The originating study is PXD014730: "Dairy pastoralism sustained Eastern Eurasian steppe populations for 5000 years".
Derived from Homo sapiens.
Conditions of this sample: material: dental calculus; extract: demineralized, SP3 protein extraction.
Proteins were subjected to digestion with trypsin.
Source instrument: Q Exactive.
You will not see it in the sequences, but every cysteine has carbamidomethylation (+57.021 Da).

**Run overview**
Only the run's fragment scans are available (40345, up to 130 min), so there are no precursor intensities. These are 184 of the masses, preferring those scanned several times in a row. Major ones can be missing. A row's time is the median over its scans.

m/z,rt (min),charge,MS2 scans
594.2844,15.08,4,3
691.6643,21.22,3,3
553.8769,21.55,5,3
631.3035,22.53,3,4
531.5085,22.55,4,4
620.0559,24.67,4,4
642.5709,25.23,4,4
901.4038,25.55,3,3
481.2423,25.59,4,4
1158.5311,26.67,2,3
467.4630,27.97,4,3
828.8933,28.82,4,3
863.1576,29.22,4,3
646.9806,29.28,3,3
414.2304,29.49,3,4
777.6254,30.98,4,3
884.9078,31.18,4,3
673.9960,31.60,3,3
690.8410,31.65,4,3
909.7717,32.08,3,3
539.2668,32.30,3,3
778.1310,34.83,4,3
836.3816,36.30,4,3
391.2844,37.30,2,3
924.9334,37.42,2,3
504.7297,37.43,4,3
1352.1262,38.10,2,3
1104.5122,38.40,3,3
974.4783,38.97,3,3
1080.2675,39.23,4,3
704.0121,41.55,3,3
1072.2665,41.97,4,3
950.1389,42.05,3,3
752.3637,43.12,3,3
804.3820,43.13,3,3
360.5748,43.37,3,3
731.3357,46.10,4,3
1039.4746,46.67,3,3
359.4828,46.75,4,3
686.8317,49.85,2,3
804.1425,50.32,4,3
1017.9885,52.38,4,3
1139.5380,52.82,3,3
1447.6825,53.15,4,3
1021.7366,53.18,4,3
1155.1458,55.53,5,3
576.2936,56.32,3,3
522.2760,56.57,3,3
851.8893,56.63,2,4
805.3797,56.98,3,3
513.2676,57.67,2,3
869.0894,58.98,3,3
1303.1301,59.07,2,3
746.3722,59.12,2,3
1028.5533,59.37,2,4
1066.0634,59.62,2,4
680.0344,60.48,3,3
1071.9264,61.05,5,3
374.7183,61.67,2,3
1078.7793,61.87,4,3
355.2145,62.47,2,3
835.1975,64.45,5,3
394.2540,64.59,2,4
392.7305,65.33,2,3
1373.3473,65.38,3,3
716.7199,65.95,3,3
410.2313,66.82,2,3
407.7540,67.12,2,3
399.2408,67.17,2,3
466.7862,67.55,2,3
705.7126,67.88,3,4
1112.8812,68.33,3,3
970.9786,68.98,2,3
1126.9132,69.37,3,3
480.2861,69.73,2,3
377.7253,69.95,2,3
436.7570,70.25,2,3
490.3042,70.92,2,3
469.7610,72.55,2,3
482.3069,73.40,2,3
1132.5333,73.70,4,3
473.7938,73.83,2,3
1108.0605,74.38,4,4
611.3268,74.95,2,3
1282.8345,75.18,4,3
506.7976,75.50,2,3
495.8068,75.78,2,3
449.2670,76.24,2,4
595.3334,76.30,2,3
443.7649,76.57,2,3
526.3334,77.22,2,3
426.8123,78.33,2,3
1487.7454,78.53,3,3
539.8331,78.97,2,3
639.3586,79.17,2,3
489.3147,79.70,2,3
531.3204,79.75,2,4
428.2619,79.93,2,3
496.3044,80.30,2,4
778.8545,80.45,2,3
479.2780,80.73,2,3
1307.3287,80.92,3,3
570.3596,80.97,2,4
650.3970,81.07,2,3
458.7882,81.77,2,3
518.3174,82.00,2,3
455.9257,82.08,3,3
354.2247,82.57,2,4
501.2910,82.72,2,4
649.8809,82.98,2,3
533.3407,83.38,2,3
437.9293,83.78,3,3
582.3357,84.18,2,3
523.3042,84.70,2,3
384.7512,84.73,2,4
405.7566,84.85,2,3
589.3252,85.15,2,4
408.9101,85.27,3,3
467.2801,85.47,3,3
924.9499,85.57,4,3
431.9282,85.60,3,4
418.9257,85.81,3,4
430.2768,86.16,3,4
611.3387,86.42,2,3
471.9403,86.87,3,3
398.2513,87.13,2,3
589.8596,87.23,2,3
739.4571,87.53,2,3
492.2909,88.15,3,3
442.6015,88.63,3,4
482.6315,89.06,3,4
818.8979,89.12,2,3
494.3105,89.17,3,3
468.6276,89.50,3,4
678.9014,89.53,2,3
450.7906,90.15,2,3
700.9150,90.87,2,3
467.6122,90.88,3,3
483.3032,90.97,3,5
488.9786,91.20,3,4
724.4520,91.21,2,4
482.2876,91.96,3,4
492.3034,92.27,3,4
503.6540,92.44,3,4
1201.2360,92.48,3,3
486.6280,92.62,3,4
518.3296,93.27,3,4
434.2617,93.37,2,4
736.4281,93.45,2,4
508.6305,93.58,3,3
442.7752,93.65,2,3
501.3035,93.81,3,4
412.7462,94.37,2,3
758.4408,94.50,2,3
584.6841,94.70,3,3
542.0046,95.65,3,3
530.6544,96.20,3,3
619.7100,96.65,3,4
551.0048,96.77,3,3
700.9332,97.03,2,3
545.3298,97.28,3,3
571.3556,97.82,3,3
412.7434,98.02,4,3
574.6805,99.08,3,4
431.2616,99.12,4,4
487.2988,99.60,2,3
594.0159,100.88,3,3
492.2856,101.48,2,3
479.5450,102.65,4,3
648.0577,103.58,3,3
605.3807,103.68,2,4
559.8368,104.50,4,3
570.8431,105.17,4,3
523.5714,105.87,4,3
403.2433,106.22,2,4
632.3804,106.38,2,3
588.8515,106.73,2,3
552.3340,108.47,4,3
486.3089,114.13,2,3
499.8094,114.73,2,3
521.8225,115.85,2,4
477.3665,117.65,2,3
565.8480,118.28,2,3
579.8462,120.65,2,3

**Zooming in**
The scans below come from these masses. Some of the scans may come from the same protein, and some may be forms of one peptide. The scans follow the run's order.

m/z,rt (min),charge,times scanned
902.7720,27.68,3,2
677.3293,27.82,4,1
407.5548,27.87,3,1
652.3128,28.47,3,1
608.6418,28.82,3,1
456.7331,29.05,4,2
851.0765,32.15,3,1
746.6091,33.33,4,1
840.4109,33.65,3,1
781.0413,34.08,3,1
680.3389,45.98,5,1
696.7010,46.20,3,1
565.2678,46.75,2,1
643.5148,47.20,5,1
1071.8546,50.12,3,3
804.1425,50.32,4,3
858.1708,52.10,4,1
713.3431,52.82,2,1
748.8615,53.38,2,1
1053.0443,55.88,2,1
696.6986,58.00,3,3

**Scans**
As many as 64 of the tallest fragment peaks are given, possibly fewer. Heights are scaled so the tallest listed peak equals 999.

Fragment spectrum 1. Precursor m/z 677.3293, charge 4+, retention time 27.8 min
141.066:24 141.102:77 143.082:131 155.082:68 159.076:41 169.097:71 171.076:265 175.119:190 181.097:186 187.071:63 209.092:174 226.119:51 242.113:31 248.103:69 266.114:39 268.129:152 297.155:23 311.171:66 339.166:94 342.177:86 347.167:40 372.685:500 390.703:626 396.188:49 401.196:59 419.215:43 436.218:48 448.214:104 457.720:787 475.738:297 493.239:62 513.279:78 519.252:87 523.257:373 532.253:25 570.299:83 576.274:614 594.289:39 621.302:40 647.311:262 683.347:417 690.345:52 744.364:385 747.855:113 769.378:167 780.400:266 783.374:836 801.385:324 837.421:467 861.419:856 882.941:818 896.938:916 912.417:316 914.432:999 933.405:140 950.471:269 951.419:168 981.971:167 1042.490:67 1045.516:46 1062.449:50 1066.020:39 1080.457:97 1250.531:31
Assignment: GEIGNP[+15.9949]GRDGARGAP[+15.9949]GAVGAP[+15.9949]GPAGATGDR
Posterior probability: 65%
Alternative assignments: none found
Matched peaks: 141.102 = internal PA-CO, 143.082 = internal P[+15.9949]G-CO, 155.082 = internal GP, 159.076 = a_2, 169.097 = internal PA, 171.076 = internal P[+15.9949]G, 175.119 = y_1, 187.071 = b_2, 226.119 = internal GPA, 242.113 = internal GAP[+15.9949], 268.129 = internal P[+15.9949]GP, 297.155 = internal PAGA, 339.166 = b_4-H2O, 347.167 = y_3, 372.685 = y_8²⁺, 396.188 = internal P[+15.9949]GPAG, 401.196 = y_9²⁺, 448.214 = y_4, 457.720 = y_10²⁺, 493.239 = y_11²⁺, 519.252 = y_5, 576.274 = y_6, 647.311 = y_7, 744.364 = y_8, 747.855 = b_16²⁺, 783.374 = b_17²⁺, 801.385 = y_9, 861.419 = b_19²⁺, 896.938 = b_20²⁺, 912.417 = b_9, 914.432 = y_10, 981.971 = b_22²⁺, 1042.490 = y_12, 1066.020 = b_24²⁺

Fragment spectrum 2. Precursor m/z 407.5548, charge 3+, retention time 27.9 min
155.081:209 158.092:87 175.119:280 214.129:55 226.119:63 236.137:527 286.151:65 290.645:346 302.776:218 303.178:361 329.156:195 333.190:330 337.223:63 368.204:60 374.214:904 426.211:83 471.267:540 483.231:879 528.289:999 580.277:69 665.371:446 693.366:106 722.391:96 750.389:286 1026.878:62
Assignment: DGRPGPIGPAGAR
Posterior probability: 99%
Alternative assignments: none found
Matched peaks: 155.081 = internal PG, 158.092 = y_1-NH3, 175.119 = y_1, 214.129 = internal GR, 226.119 = internal GPA, 236.137 = y_5²⁺, 286.151 = y_3-NH3, 290.645 = b_6²⁺, 303.178 = y_3, 329.156 = b_3, 368.204 = internal GRPG, 374.214 = y_4, 426.211 = b_4, 471.267 = y_5, 483.231 = b_5, 528.289 = y_6, 665.371 = a_7, 693.366 = b_7, 722.391 = a_8, 750.389 = b_8

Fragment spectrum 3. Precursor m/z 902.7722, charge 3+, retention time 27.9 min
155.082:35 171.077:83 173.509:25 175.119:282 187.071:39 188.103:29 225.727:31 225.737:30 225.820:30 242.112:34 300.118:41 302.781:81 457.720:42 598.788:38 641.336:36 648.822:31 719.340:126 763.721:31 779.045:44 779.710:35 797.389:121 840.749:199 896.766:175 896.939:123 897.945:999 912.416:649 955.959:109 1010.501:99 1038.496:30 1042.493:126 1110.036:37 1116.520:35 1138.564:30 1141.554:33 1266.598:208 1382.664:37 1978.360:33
Assignment: GEIGNP[+15.9949]GRDGARGAP[+15.9949]GAVGAP[+15.9949]GPAGATGDR
Posterior probability: 35%
Alternative assignments: none found
Matched peaks: 155.082 = internal GP, 171.077 = internal P[+15.9949]G, 175.119 = y_1, 187.071 = b_2, 242.112 = internal GAP[+15.9949], 457.720 = y_10²⁺, 598.788 = b_12²⁺, 719.340 = b_15²⁺, 797.389 = b_8, 840.749 = y_28³⁺, 896.766 = prec-H2O³⁺, 896.939 = b_20²⁺, 897.945 = y_21²⁺, 912.416 = b_9, 1042.493 = y_12, 1110.036 = y_25-NH3²⁺, 1141.554 = y_13, 1266.598 = b_29²⁺, 1382.664 = y_16

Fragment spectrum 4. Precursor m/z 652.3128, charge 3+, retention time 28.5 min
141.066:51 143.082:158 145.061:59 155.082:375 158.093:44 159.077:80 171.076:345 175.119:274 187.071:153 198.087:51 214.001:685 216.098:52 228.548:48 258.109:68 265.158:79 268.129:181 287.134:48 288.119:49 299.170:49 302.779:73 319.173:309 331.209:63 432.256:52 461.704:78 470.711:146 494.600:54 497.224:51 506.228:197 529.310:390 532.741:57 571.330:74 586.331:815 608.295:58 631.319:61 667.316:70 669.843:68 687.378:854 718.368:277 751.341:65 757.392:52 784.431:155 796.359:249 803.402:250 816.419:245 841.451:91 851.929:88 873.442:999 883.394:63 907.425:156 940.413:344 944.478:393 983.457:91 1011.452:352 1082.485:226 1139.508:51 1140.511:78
Assignment: unknown

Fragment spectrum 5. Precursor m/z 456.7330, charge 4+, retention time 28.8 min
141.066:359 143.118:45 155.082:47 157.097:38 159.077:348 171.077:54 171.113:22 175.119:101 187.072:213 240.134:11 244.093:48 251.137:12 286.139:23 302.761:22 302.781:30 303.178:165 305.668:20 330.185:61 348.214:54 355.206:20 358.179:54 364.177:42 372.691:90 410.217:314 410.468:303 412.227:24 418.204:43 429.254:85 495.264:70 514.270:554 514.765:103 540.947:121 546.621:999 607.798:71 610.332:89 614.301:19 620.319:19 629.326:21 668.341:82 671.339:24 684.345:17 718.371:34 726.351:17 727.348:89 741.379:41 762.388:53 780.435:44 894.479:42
Assignment: GEPGLRGEIGNP[+15.9949]GRDGAR
Posterior probability: 75%
Alternative assignments: none found
Matched peaks: 143.118 = internal GL-CO, 155.082 = internal PG, 159.077 = a_2, 171.077 = internal P[+15.9949]G, 171.113 = internal GL, 175.119 = y_1, 187.072 = b_2, 244.093 = internal DGA, 303.178 = y_3, 305.668 = b_6²⁺, 364.177 = y_7-NH3²⁺, 372.691 = y_7²⁺, 410.217 = y_16⁴⁺, 410.468 = y_16⁴⁺ iso1, 418.204 = y_4, 495.264 = y_14³⁺, 514.270 = y_15³⁺, 514.765 = y_10²⁺, 546.621 = y_16³⁺, 607.798 = y_12²⁺, 610.332 = b_6, 614.301 = y_6-NH3, 727.348 = y_7-NH3, 762.388 = y_15-NH3²⁺

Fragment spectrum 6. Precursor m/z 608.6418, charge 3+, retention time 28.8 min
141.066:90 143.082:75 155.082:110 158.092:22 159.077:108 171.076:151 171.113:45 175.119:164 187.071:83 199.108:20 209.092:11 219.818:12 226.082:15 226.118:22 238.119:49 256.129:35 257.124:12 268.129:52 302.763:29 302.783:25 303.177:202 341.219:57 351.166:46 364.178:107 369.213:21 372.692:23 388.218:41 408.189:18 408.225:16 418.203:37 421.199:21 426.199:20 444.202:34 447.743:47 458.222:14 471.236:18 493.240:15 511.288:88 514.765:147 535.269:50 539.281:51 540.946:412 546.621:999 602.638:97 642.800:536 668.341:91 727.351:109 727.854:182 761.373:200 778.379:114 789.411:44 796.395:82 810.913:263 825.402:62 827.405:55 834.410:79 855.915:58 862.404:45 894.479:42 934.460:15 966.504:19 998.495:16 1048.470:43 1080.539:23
Assignment: GEPGLRGEIGNP[+15.9949]GRDGAR
Posterior probability: 40%
Alternative assignments: none found
Matched peaks: 158.092 = y_1-NH3, 159.077 = a_2, 175.119 = y_1, 187.071 = b_2, 256.129 = a_3, 303.177 = y_3, 364.178 = y_7-NH3²⁺, 372.692 = y_7²⁺, 418.203 = y_4, 421.199 = y_8-NH3²⁺, 458.222 = y_9²⁺, 514.765 = y_10²⁺, 546.621 = y_16³⁺, 602.638 = prec-H2O³⁺, 727.351 = y_7-NH3, 761.373 = b_15²⁺, 778.379 = b_8-H2O, 796.395 = b_8, 810.913 = y_16-NH3²⁺, 825.402 = b_17²⁺, 966.504 = b_10, 1080.539 = b_11

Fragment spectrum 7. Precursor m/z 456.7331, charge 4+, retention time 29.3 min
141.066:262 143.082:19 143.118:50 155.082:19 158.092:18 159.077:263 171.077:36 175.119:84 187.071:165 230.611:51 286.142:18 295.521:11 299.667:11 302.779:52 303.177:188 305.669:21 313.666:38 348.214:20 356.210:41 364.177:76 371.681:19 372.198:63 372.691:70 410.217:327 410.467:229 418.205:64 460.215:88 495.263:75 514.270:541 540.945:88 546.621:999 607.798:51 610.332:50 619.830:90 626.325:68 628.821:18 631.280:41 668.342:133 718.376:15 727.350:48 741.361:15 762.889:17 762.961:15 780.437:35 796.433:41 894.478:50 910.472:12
Assignment: GEPGLRGEIGNP[+15.9949]GRDGAR
Posterior probability: 40%
Alternative assignments: none found
Matched peaks: 143.082 = internal P[+15.9949]G-CO, 155.082 = internal PG, 158.092 = y_1-NH3, 159.077 = a_2, 171.077 = internal P[+15.9949]G, 175.119 = y_1, 187.071 = b_2, 303.177 = y_3, 305.669 = b_6²⁺, 364.177 = y_7-NH3²⁺, 372.691 = y_7²⁺, 410.217 = y_16⁴⁺, 410.467 = y_16⁴⁺ iso1, 418.205 = y_4, 495.263 = y_14³⁺, 514.270 = y_15³⁺, 546.621 = y_16³⁺, 607.798 = y_12²⁺, 610.332 = b_6, 727.350 = y_7-NH3

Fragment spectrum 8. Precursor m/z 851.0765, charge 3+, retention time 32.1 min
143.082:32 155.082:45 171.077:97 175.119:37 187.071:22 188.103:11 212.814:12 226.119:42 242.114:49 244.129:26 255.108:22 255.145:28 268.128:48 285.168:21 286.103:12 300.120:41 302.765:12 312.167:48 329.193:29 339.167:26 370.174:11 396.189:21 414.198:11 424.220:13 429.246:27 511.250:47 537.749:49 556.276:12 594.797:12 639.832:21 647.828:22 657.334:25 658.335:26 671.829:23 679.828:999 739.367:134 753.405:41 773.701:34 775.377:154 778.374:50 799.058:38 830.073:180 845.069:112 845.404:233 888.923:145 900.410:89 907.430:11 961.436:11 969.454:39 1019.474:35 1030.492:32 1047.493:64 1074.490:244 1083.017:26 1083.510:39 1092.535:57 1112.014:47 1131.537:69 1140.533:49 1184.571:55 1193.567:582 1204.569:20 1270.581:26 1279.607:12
Assignment: unidentified

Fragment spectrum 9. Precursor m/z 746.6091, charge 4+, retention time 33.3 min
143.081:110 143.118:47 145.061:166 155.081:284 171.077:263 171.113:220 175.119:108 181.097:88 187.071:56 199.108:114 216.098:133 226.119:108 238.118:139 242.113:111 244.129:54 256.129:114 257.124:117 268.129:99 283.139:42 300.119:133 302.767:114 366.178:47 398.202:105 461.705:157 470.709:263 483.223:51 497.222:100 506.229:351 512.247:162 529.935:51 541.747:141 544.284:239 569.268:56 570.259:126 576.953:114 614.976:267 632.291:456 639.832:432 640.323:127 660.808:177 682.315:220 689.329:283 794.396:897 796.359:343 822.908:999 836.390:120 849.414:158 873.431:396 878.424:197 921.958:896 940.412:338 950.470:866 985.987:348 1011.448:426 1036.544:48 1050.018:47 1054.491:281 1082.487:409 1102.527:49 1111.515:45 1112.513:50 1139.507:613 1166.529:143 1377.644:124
Assignment: GERGPP[+15.9949]GESGAAGPTGPIGSRGPSGPPGPDGNK
Posterior probability: 35%
Alternative assignments: GERGP[+15.9949]PGESGAAGPTGPIGSRGPSGPPGPDGNK 5%
Matched peaks (top candidate): 187.071 = b_2, 216.098 = internal SGA, 226.119 = internal AGP, 238.118 = internal GPT-H2O, 242.113 = internal GPS, 244.129 = y_2-NH3, 256.129 = internal GPT, 257.124 = internal GAAG, 268.129 = internal GPP[+15.9949], 300.119 = internal P[+15.9949]GE, 461.705 = b_10-H2O²⁺, 470.709 = b_10²⁺, 497.222 = b_11-H2O²⁺, 506.229 = b_11²⁺, 512.247 = y_5-H2O, 541.747 = b_12²⁺, 569.268 = y_6-H2O, 570.259 = b_13²⁺, 796.359 = b_8, 940.412 = b_10, 1011.448 = b_11, 1054.491 = a_12, 1082.487 = b_12, 1111.515 = a_13, 1112.513 = a_13 iso1, 1139.507 = b_13

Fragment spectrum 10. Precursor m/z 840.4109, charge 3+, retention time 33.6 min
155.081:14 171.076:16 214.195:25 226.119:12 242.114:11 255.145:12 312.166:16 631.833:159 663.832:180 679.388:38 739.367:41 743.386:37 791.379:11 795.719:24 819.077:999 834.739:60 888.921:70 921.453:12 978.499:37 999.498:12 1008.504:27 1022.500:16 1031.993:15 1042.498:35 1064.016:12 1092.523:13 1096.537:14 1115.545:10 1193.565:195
Assignment: GASGPAGVRGPNGDAGRP[+15.9949]GEP[+15.9949]GLMGPR
Posterior probability: 25%
Alternative assignments: GASGPAGVRGPNGDAGRP[+15.9949]GEPGLM[+15.9949]GPR 15%
Matched peaks (top candidate): 226.119 = internal GPA, 242.114 = internal SGP, 255.145 = y_2-NH3, 312.166 = y_3-NH3, 663.832 = y_13²⁺, 739.367 = b_17²⁺, 743.386 = y_7, 834.739 = prec-NH3³⁺, 888.921 = b_20²⁺, 1042.498 = y_10, 1193.565 = b_14

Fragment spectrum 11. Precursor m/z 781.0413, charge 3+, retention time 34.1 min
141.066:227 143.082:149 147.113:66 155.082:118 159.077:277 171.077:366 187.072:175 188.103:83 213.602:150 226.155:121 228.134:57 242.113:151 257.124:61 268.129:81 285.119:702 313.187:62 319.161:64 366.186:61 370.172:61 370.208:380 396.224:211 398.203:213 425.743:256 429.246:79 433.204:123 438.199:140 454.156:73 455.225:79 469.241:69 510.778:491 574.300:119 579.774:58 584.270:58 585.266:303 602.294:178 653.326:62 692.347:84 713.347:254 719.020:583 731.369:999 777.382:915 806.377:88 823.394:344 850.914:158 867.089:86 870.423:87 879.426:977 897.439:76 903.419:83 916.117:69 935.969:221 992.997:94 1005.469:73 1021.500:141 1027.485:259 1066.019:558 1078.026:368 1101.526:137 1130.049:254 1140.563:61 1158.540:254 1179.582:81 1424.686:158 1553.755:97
Assignment: GEP[+15.9949]GNIGFP[+15.9949]GPKGPTGDP[+15.9949]GKNGDK
Posterior probability: 75%
Alternative assignments: none found
Matched peaks: 143.082 = internal P[+15.9949]G-CO, 147.113 = y_1, 155.082 = internal GP, 159.077 = a_2, 171.077 = internal P[+15.9949]G, 187.072 = b_2, 226.155 = internal PK, 228.134 = internal NI, 268.129 = internal P[+15.9949]GP, 285.119 = internal P[+15.9949]GN, 319.161 = y_3, 366.186 = y_7²⁺, 396.224 = internal P[+15.9949]GPK, 398.203 = internal P[+15.9949]GNI, 433.204 = y_4, 454.156 = b_5-NH3, 455.225 = internal P[+15.9949]GNIG, 579.774 = y_12²⁺, 584.270 = b_6, 585.266 = internal P[+15.9949]GKNGD, 602.294 = internal P[+15.9949]GNIGF, 692.347 = y_14²⁺, 719.020 = y_22³⁺, 731.369 = y_7, 777.382 = y_16²⁺, 850.914 = y_17²⁺, 870.423 = y_18-H2O²⁺, 879.426 = y_18²⁺, 903.419 = y_9, 935.969 = y_19²⁺, 992.997 = y_20²⁺, 1021.500 = y_21²⁺, 1078.026 = y_22²⁺, 1101.526 = y_11, 1158.540 = y_12, 1553.755 = y_16

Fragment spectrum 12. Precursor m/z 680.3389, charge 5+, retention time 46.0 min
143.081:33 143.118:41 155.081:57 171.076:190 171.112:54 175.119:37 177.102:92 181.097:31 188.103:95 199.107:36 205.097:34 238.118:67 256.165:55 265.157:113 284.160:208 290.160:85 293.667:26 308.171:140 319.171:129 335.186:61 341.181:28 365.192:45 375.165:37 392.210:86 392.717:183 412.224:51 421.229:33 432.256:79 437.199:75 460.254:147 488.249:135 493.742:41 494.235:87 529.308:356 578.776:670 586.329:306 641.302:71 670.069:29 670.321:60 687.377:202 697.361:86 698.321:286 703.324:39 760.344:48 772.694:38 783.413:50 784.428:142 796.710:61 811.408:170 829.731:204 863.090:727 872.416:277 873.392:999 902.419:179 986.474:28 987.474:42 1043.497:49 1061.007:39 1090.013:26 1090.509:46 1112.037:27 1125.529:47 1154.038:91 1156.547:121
Assignment: GLHGEFGLP[+15.9949]GP[+15.9949]AGPRGERGPP[+15.9949]GESGAAGPTGPIGSR
Posterior probability: 10%
Alternative assignments: GLHGEFGLP[+15.9949]GPAGP[+15.9949]RGERGPP[+15.9949]GESGAAGPTGPIGSR 10%; GLHGEFGLP[+15.9949]GPAGPRGERGP[+15.9949]P[+15.9949]GESGAAGPTGPIGSR 10%
Matched peaks (top candidate): 143.081 = internal AA, 143.118 = a_2, 155.081 = internal GP, 171.076 = internal P[+15.9949]G, 171.112 = b_2, 175.119 = y_1, 177.102 = internal FG-CO, 181.097 = internal PT-H2O, 199.107 = internal PT, 205.097 = internal FG, 265.157 = y_5²⁺, 284.160 = internal GLP[+15.9949], 290.160 = b_3-H2O, 293.667 = y_6²⁺, 308.171 = b_3, 319.171 = y_3, 335.186 = y_7-H2O²⁺, 341.181 = internal GLP[+15.9949]G, 365.192 = b_4, 392.717 = y_8²⁺, 412.224 = y_9-H2O²⁺, 421.229 = y_9²⁺, 432.256 = y_4, 494.235 = b_5, 529.308 = y_5, 586.329 = y_6, 641.302 = b_6, 687.377 = y_7, 698.321 = b_7, 783.413 = a_8, 784.428 = y_8, 811.408 = b_8, 863.090 = y_28³⁺

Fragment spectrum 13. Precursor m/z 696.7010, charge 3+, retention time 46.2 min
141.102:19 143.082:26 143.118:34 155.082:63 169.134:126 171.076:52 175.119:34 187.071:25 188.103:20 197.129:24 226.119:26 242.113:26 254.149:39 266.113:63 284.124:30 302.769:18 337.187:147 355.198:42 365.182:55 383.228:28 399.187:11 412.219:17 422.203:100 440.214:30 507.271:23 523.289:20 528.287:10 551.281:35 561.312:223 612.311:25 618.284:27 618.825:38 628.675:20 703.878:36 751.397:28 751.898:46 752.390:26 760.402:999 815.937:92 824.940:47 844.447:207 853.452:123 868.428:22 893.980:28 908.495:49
Assignment: none found

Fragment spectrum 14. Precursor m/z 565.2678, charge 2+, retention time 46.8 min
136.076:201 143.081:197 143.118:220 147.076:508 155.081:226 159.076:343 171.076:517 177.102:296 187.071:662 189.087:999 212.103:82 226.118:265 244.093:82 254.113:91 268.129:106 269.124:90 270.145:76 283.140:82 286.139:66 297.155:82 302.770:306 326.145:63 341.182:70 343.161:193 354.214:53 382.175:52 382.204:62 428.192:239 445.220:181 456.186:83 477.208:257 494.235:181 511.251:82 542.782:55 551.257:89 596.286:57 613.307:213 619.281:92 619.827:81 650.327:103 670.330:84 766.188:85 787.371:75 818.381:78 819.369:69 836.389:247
Assignment: GEVGPAGPNGFAG
Posterior probability: 99%
Alternative assignments: none found
Matched peaks: 147.076 = y_2, 159.076 = a_2, 187.071 = b_2, 226.118 = internal GPA, 268.129 = b_3-H2O, 269.124 = internal GPN, 283.140 = internal GPAG, 286.139 = b_3, 326.145 = internal GPNG, 343.161 = b_4, 494.235 = internal PAGPNG, 511.251 = b_6, 619.281 = y_7, 787.371 = y_9, 818.381 = b_10-H2O, 819.369 = b_10-NH3, 836.389 = b_10

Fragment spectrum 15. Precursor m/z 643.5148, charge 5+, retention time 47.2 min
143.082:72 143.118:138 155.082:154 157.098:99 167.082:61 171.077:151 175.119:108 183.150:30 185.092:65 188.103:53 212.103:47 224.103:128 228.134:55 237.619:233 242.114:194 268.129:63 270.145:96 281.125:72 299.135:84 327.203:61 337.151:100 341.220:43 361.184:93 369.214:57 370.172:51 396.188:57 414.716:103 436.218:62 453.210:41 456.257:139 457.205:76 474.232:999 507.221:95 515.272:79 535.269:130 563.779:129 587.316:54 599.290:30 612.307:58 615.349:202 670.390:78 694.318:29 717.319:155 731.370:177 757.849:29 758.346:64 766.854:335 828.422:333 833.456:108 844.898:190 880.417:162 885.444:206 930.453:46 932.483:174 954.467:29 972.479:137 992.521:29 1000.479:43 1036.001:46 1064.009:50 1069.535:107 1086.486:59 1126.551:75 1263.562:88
Assignment: GPSGPP[+15.9949]GPDGNKGEP[+15.9949]GVVGAVGTAGPSGPSGLP[+15.9949]GER
Posterior probability: 60%
Alternative assignments: none found
Matched peaks: 143.082 = internal P[+15.9949]G-CO, 155.082 = b_2, 157.098 = internal GV, 167.082 = internal PS-H2O, 171.077 = internal P[+15.9949]G, 175.119 = y_1, 185.092 = internal PS, 224.103 = b_3-H2O, 228.134 = internal VGA, 237.619 = y_4²⁺, 242.114 = b_3, 268.129 = internal GPP[+15.9949], 270.145 = internal P[+15.9949]GV, 281.125 = b_4-H2O, 299.135 = b_4, 327.203 = internal VVGA, 361.184 = y_3, 369.214 = internal P[+15.9949]GVV, 396.188 = b_5, 414.716 = y_8²⁺, 457.205 = y_4-NH3, 474.232 = y_4, 535.269 = y_11²⁺, 563.779 = y_12²⁺, 587.316 = y_5, 717.319 = b_16²⁺, 731.370 = y_7, 757.849 = b_17-H2O²⁺, 758.346 = b_17-NH3²⁺, 766.854 = b_17²⁺, 828.422 = y_8, 844.898 = b_19²⁺, 880.417 = b_20²⁺, 885.444 = y_9, 954.467 = y_10-H2O, 972.479 = y_10, 1000.479 = b_23-NH3²⁺, 1036.001 = b_24-NH3²⁺, 1064.009 = b_25-H2O²⁺, 1069.535 = y_11, 1126.551 = y_12, 1263.562 = b_14

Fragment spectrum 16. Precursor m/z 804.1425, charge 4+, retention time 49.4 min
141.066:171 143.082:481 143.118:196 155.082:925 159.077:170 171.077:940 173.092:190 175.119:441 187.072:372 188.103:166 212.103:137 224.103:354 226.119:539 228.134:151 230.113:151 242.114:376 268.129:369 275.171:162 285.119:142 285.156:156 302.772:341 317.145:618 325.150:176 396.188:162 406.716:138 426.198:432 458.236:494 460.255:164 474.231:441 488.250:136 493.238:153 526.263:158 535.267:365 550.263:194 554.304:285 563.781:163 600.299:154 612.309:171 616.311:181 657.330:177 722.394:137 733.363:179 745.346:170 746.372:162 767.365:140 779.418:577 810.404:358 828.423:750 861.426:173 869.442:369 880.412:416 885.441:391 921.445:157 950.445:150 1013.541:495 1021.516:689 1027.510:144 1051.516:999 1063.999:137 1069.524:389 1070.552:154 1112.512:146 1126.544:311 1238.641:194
Assignment: GPSGPP[+15.9949]GPDGNKGEP[+15.9949]GVVGAVGTAGPSGPSGLP[+15.9949]GER
Posterior probability: 25%
Alternative assignments: GPSGPPGP[+15.9949]DGNKGEP[+15.9949]GVVGAVGTAGPSGPSGLP[+15.9949]GER 5%
Matched peaks (top candidate): 155.082 = b_2, 175.119 = y_1, 212.103 = internal GTA-H2O, 224.103 = b_3-H2O, 226.119 = internal AGP, 228.134 = internal VGA, 230.113 = internal GTA, 242.114 = b_3, 268.129 = internal GPP[+15.9949], 285.156 = y_5-H2O²⁺, 325.150 = internal GPP[+15.9949]G, 396.188 = b_5, 426.198 = internal PSGPS, 474.231 = y_4, 526.263 = y_11-H2O²⁺, 535.267 = y_11²⁺, 563.781 = y_12²⁺, 810.404 = y_8-H2O, 828.423 = y_8, 880.412 = b_20²⁺, 885.441 = y_9, 921.445 = b_21-NH3²⁺, 1051.516 = y_11-H2O, 1063.999 = b_25-H2O²⁺, 1069.524 = y_11, 1126.544 = y_12

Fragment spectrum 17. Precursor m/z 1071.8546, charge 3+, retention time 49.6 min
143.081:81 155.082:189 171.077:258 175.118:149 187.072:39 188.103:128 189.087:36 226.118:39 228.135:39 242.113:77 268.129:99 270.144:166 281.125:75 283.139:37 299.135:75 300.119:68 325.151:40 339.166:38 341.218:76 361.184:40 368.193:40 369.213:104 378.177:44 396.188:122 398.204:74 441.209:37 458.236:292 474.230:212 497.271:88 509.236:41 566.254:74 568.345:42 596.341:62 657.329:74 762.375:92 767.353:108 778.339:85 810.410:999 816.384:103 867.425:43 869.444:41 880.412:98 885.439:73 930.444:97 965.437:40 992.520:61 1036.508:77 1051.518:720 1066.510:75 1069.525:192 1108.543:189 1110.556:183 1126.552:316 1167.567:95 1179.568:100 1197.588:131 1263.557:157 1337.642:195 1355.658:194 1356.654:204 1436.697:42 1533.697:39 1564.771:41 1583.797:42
Assignment: GPSGPP[+15.9949]GPDGNKGEP[+15.9949]GVVGAVGTAGPSGPSGLP[+15.9949]GER
Posterior probability: 35%
Alternative assignments: GPSGPP[+15.9949]GPDGNKGEP[+15.9949]GVVGAVGTAGPSGP[+15.9949]SGLPGER 20%; GPSGPP[+15.9949]GPDGNKGEP[+15.9949]GVVGAVGTAGP[+15.9949]SGPSGLPGER 15%
Matched peaks (top candidate): 143.081 = internal P[+15.9949]G-CO, 155.082 = b_2, 171.077 = internal P[+15.9949]G, 175.118 = y_1, 187.072 = internal GE, 226.118 = internal AGP, 228.135 = internal VGA, 242.113 = b_3, 268.129 = internal GPP[+15.9949], 270.144 = internal P[+15.9949]GV, 281.125 = b_4-H2O, 299.135 = b_4, 300.119 = internal GEP[+15.9949], 325.151 = internal GPP[+15.9949]G, 339.166 = internal PSGP, 361.184 = y_3, 368.193 = a_5, 369.213 = internal P[+15.9949]GVV, 378.177 = b_5-H2O, 396.188 = b_5, 474.230 = y_4, 497.271 = internal P[+15.9949]GVVGA, 509.236 = b_6, 566.254 = b_7, 778.339 = b_9, 810.410 = y_8-H2O, 816.384 = b_18²⁺, 867.425 = y_9-H2O, 880.412 = b_20²⁺, 885.439 = y_9, 1051.518 = y_11-H2O, 1069.525 = y_11, 1108.543 = y_12-H2O, 1126.552 = y_12, 1179.568 = y_13-H2O, 1197.588 = y_13, 1263.557 = b_14, 1337.642 = y_15-H2O, 1355.658 = y_15, 1356.654 = y_15 iso1, 1436.697 = y_16-H2O, 1564.771 = y_18-H2O

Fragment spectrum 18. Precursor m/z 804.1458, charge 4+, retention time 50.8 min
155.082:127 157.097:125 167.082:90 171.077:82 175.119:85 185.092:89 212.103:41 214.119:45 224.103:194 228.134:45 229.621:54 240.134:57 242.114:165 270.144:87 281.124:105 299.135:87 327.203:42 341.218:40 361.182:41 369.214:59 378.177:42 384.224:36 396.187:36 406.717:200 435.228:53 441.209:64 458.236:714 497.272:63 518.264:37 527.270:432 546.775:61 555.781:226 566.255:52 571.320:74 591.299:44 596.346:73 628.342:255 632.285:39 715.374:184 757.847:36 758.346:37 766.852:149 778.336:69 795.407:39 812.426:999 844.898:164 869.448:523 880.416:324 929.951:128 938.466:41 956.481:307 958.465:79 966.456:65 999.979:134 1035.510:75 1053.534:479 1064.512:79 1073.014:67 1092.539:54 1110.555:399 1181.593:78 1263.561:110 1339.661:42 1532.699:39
Assignment: no reliable match

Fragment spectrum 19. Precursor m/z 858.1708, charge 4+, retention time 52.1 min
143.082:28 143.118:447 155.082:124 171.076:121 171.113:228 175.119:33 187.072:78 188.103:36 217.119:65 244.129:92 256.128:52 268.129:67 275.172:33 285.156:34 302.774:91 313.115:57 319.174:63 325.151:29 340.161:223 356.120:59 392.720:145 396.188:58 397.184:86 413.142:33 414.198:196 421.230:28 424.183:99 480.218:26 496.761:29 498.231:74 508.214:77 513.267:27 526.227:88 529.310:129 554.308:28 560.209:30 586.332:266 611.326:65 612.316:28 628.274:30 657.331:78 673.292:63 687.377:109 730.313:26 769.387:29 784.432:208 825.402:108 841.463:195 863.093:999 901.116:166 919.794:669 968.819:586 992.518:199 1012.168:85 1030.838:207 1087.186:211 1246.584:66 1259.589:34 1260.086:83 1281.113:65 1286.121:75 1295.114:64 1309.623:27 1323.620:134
Assignment: unassigned

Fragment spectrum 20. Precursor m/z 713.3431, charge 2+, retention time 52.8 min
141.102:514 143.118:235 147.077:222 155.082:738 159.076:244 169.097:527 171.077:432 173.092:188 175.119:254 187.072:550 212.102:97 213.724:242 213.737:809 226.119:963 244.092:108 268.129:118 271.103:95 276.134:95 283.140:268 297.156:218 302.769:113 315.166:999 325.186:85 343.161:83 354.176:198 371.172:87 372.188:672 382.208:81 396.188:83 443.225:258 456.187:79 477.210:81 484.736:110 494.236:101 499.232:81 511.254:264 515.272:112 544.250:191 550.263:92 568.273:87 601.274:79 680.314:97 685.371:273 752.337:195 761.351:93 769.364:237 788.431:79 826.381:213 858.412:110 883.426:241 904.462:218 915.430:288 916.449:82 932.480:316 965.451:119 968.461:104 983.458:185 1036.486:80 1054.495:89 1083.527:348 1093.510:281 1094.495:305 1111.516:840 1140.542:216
Compared with scan 14, the neutral mass is about 296.15 Da heavier. Shared peaks include that scan's b_2, b_4 and b_6. Moved by the same mass: that scan's y_2 to 443.225 (y_6 here), y_7 to 915.430 (y_11 here), y_9 to 1083.527 (y_13 here).
Assignment: GEVGPAGPNGFAGPAGA
Posterior probability: 99%
Alternative assignments: none found
Matched peaks: 141.102 = internal PA-CO, 147.077 = y_2, 155.082 = internal GP, 159.076 = a_2, 169.097 = internal PA, 187.072 = b_2, 212.102 = internal PN, 226.119 = internal GPA, 268.129 = b_3-H2O, 276.134 = internal GFA, 283.140 = internal GPAG, 297.156 = y_4-H2O, 315.166 = y_4, 325.186 = internal VGPA, 343.161 = b_4, 372.188 = y_5, 443.225 = y_6, 494.236 = internal PAGPNG, 511.254 = b_6, 544.250 = internal PNGFAG, 550.263 = b_7-H2O, 568.273 = b_7, 761.351 = y_9, 858.412 = y_10, 915.430 = y_11, 965.451 = b_11-H2O, 983.458 = b_11, 1036.486 = b_12-H2O, 1054.495 = b_12, 1083.527 = y_13, 1093.510 = b_13-H2O, 1094.495 = b_13-NH3, 1111.516 = b_13, 1140.542 = y_14

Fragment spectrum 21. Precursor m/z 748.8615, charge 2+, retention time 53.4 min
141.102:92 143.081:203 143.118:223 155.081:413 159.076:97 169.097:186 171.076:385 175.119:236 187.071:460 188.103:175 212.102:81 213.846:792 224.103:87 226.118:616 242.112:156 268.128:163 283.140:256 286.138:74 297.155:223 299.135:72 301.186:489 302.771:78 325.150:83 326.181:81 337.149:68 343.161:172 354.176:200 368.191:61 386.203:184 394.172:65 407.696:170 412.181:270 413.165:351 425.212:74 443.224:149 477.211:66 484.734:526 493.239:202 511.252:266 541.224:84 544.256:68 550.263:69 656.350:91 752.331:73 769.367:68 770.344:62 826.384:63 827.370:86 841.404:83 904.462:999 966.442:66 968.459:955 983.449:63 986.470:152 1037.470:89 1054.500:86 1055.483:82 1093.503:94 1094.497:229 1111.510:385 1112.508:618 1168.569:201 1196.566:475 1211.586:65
Against scan 20, this peptide measures about 71.04 Da heavier. Recurring here: scan 20's b_2, b_4, b_6, b_11, b_12 and b_13. Moved by the same mass: scan 20's y_4 to 386.203 (y_5 here), y_5 to 443.224 (y_6 here), y_11 to 986.470 (y_12 here), y_14 to 1211.586 (y_15 here).
Assignment: GEVGPAGPNGFAGPAGAA
Posterior probability: 90%
Alternative assignments: none found
Matched peaks: 143.081 = y_2-H2O, 159.076 = a_2, 187.071 = b_2, 226.118 = internal GPA, 268.128 = b_3-H2O, 283.140 = internal GPAG, 286.138 = b_3, 297.155 = internal AGPA, 325.150 = b_4-H2O, 343.161 = b_4, 386.203 = y_5, 443.224 = y_6, 493.239 = b_6-H2O, 511.252 = b_6, 550.263 = b_7-H2O, 966.442 = b_11-NH3, 983.449 = b_11, 986.470 = y_12, 1037.470 = b_12-NH3, 1054.500 = b_12, 1093.503 = b_13-H2O, 1094.497 = b_13-NH3, 1111.510 = b_13, 1211.586 = y_15

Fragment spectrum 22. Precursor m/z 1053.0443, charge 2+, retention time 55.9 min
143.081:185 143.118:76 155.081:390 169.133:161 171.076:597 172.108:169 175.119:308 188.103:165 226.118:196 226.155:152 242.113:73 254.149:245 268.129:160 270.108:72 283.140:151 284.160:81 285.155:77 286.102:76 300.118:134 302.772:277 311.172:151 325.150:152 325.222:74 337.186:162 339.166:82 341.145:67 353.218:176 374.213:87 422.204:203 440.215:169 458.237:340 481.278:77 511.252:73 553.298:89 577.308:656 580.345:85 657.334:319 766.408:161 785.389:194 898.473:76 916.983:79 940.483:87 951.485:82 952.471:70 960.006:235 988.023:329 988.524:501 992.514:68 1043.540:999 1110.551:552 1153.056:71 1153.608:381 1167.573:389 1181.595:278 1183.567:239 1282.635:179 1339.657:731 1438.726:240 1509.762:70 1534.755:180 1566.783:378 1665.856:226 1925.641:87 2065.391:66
Assignment: GEPGVVGAVGTAGPSGPSGLPGER
Posterior probability: 90%
Alternative assignments: none found
Matched peaks: 175.119 = y_1, 226.118 = internal AGP, 242.113 = internal GPS, 254.149 = internal PGV, 285.155 = internal GAVG, 339.166 = internal PSGP, 341.145 = b_4, 353.218 = internal PGVV, 422.204 = b_5-H2O, 440.215 = b_5, 458.237 = y_4, 481.278 = internal PGVVGA, 766.408 = b_9, 951.485 = y_22-NH3²⁺, 960.006 = y_22²⁺, 1110.551 = y_12, 1181.595 = y_13, 1282.635 = y_14, 1339.657 = y_15, 1438.726 = y_16, 1509.762 = y_17, 1534.755 = b_19, 1566.783 = y_18, 1665.856 = y_19

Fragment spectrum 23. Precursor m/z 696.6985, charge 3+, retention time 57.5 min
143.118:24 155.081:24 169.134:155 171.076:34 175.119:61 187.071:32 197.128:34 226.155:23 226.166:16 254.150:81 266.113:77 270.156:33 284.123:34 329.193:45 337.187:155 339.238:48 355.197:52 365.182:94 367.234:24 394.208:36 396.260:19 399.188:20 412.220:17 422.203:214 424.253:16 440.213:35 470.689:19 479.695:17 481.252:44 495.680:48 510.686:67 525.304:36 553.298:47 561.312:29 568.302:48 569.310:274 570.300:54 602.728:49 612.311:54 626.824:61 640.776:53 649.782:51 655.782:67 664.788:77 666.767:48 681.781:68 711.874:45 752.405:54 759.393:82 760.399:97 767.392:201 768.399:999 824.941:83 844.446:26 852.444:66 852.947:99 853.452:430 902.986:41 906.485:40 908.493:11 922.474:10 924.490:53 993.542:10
Assignment: EGPVGLP[+15.9949]GIDGRP[+15.9949]GPIGP[+15.9949]AGAR
Posterior probability: 35%
Alternative assignments: EGPVGLP[+15.9949]GIDGRP[+15.9949]GP[+15.9949]IGPAGAR 35%; EGPVGLP[+15.9949]GIDGRPGP[+15.9949]IGP[+15.9949]AGAR 5%
Matched peaks (top candidate): 155.081 = internal GP, 169.134 = internal PV-CO, 171.076 = internal P[+15.9949]G, 175.119 = y_1, 187.071 = b_2, 197.128 = internal PV, 254.150 = internal GPV, 266.113 = b_3-H2O, 270.156 = internal RP[+15.9949], 284.123 = b_3, 355.197 = internal IGP[+15.9949]A, 365.182 = b_4-H2O, 367.234 = internal PVGL, 399.188 = internal P[+15.9949]GID, 412.220 = a_5, 422.203 = b_5-H2O, 440.213 = b_5, 525.304 = a_6, 553.298 = b_6, 569.310 = y_12²⁺, 612.311 = internal P[+15.9949]GIDGR, 626.824 = y_13²⁺, 711.874 = y_15²⁺, 759.393 = y_16-H2O²⁺, 768.399 = y_16²⁺, 824.941 = y_17²⁺, 844.446 = y_18-H2O²⁺, 853.452 = y_18²⁺, 902.986 = y_19²⁺, 924.490 = y_10

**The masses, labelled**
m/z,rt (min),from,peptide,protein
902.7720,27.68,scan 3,GEIGNP[+15.9949]GRDGARGAP[+15.9949]GAVGAP[+15.9949]GPAGATGDR (only a guess),"COL1A2, if the peptide is right"
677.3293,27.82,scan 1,GEIGNP[+15.9949]GRDGARGAP[+15.9949]GAVGAP[+15.9949]GPAGATGDR (uncertain),"COL1A2, if the peptide is right"
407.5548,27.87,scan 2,DGRPGPIGPAGAR,COL1A2
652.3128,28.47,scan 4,unknown,-
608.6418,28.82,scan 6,GEPGLRGEIGNP[+15.9949]GRDGAR (only a guess),"COL1A2, if the peptide is right"
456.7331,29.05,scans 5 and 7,GEPGLRGEIGNP[+15.9949]GRDGAR (uncertain),"COL1A2, if the peptide is right"
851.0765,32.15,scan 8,unknown,-
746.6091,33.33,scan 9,GERGPP[+15.9949]GESGAAGPTGPIGSRGPSGPPGPDGNK (only a guess),"COL1A2, if the peptide is right"
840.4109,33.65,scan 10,GASGPAGVRGPNGDAGRP[+15.9949]GEP[+15.9949]GLMGPR (only a guess),"COL1A2, if the peptide is right"
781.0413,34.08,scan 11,GEP[+15.9949]GNIGFP[+15.9949]GPKGPTGDP[+15.9949]GKNGDK (uncertain),"COL1A2, if the peptide is right"
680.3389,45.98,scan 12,GLHGEFGLP[+15.9949]GP[+15.9949]AGPRGERGPP[+15.9949]GESGAAGPTGPIGSR (only a guess),"COL1A2, if the peptide is right"
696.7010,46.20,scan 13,unknown,-
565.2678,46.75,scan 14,GEVGPAGPNGFAG,COL1A2
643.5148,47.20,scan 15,GPSGPP[+15.9949]GPDGNKGEP[+15.9949]GVVGAVGTAGPSGPSGLP[+15.9949]GER (uncertain),"COL1A2, if the peptide is right"
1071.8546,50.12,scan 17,GPSGPP[+15.9949]GPDGNKGEP[+15.9949]GVVGAVGTAGPSGPSGLP[+15.9949]GER (only a guess),"COL1A2, if the peptide is right"
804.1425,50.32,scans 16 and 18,GPSGPP[+15.9949]GPDGNKGEP[+15.9949]GVVGAVGTAGPSGPSGLP[+15.9949]GER (only a guess),"COL1A2, if the peptide is right"
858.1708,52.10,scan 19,unknown,-
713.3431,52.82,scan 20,GEVGPAGPNGFAGPAGA,COL1A2
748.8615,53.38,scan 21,GEVGPAGPNGFAGPAGAA,COL1A2
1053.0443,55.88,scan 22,GEPGVVGAVGTAGPSGPSGLPGER,COL1A2
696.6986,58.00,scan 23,EGPVGLP[+15.9949]GIDGRP[+15.9949]GPIGP[+15.9949]AGAR (only a guess),"COL1A2, if the peptide is right"

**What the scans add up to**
- Scans 2, 14, 20, 21 and 22: 5 peptides of Collagen alpha-2(I) chain (COL1A2, P08123). These scans cover residues 474-486, 622-645 and 715-732 of its 1366 residues. Scans 1, 3, 5, 6, 7, 9, 10, 11, 12, 15, 16, 17 and 23 may belong here too.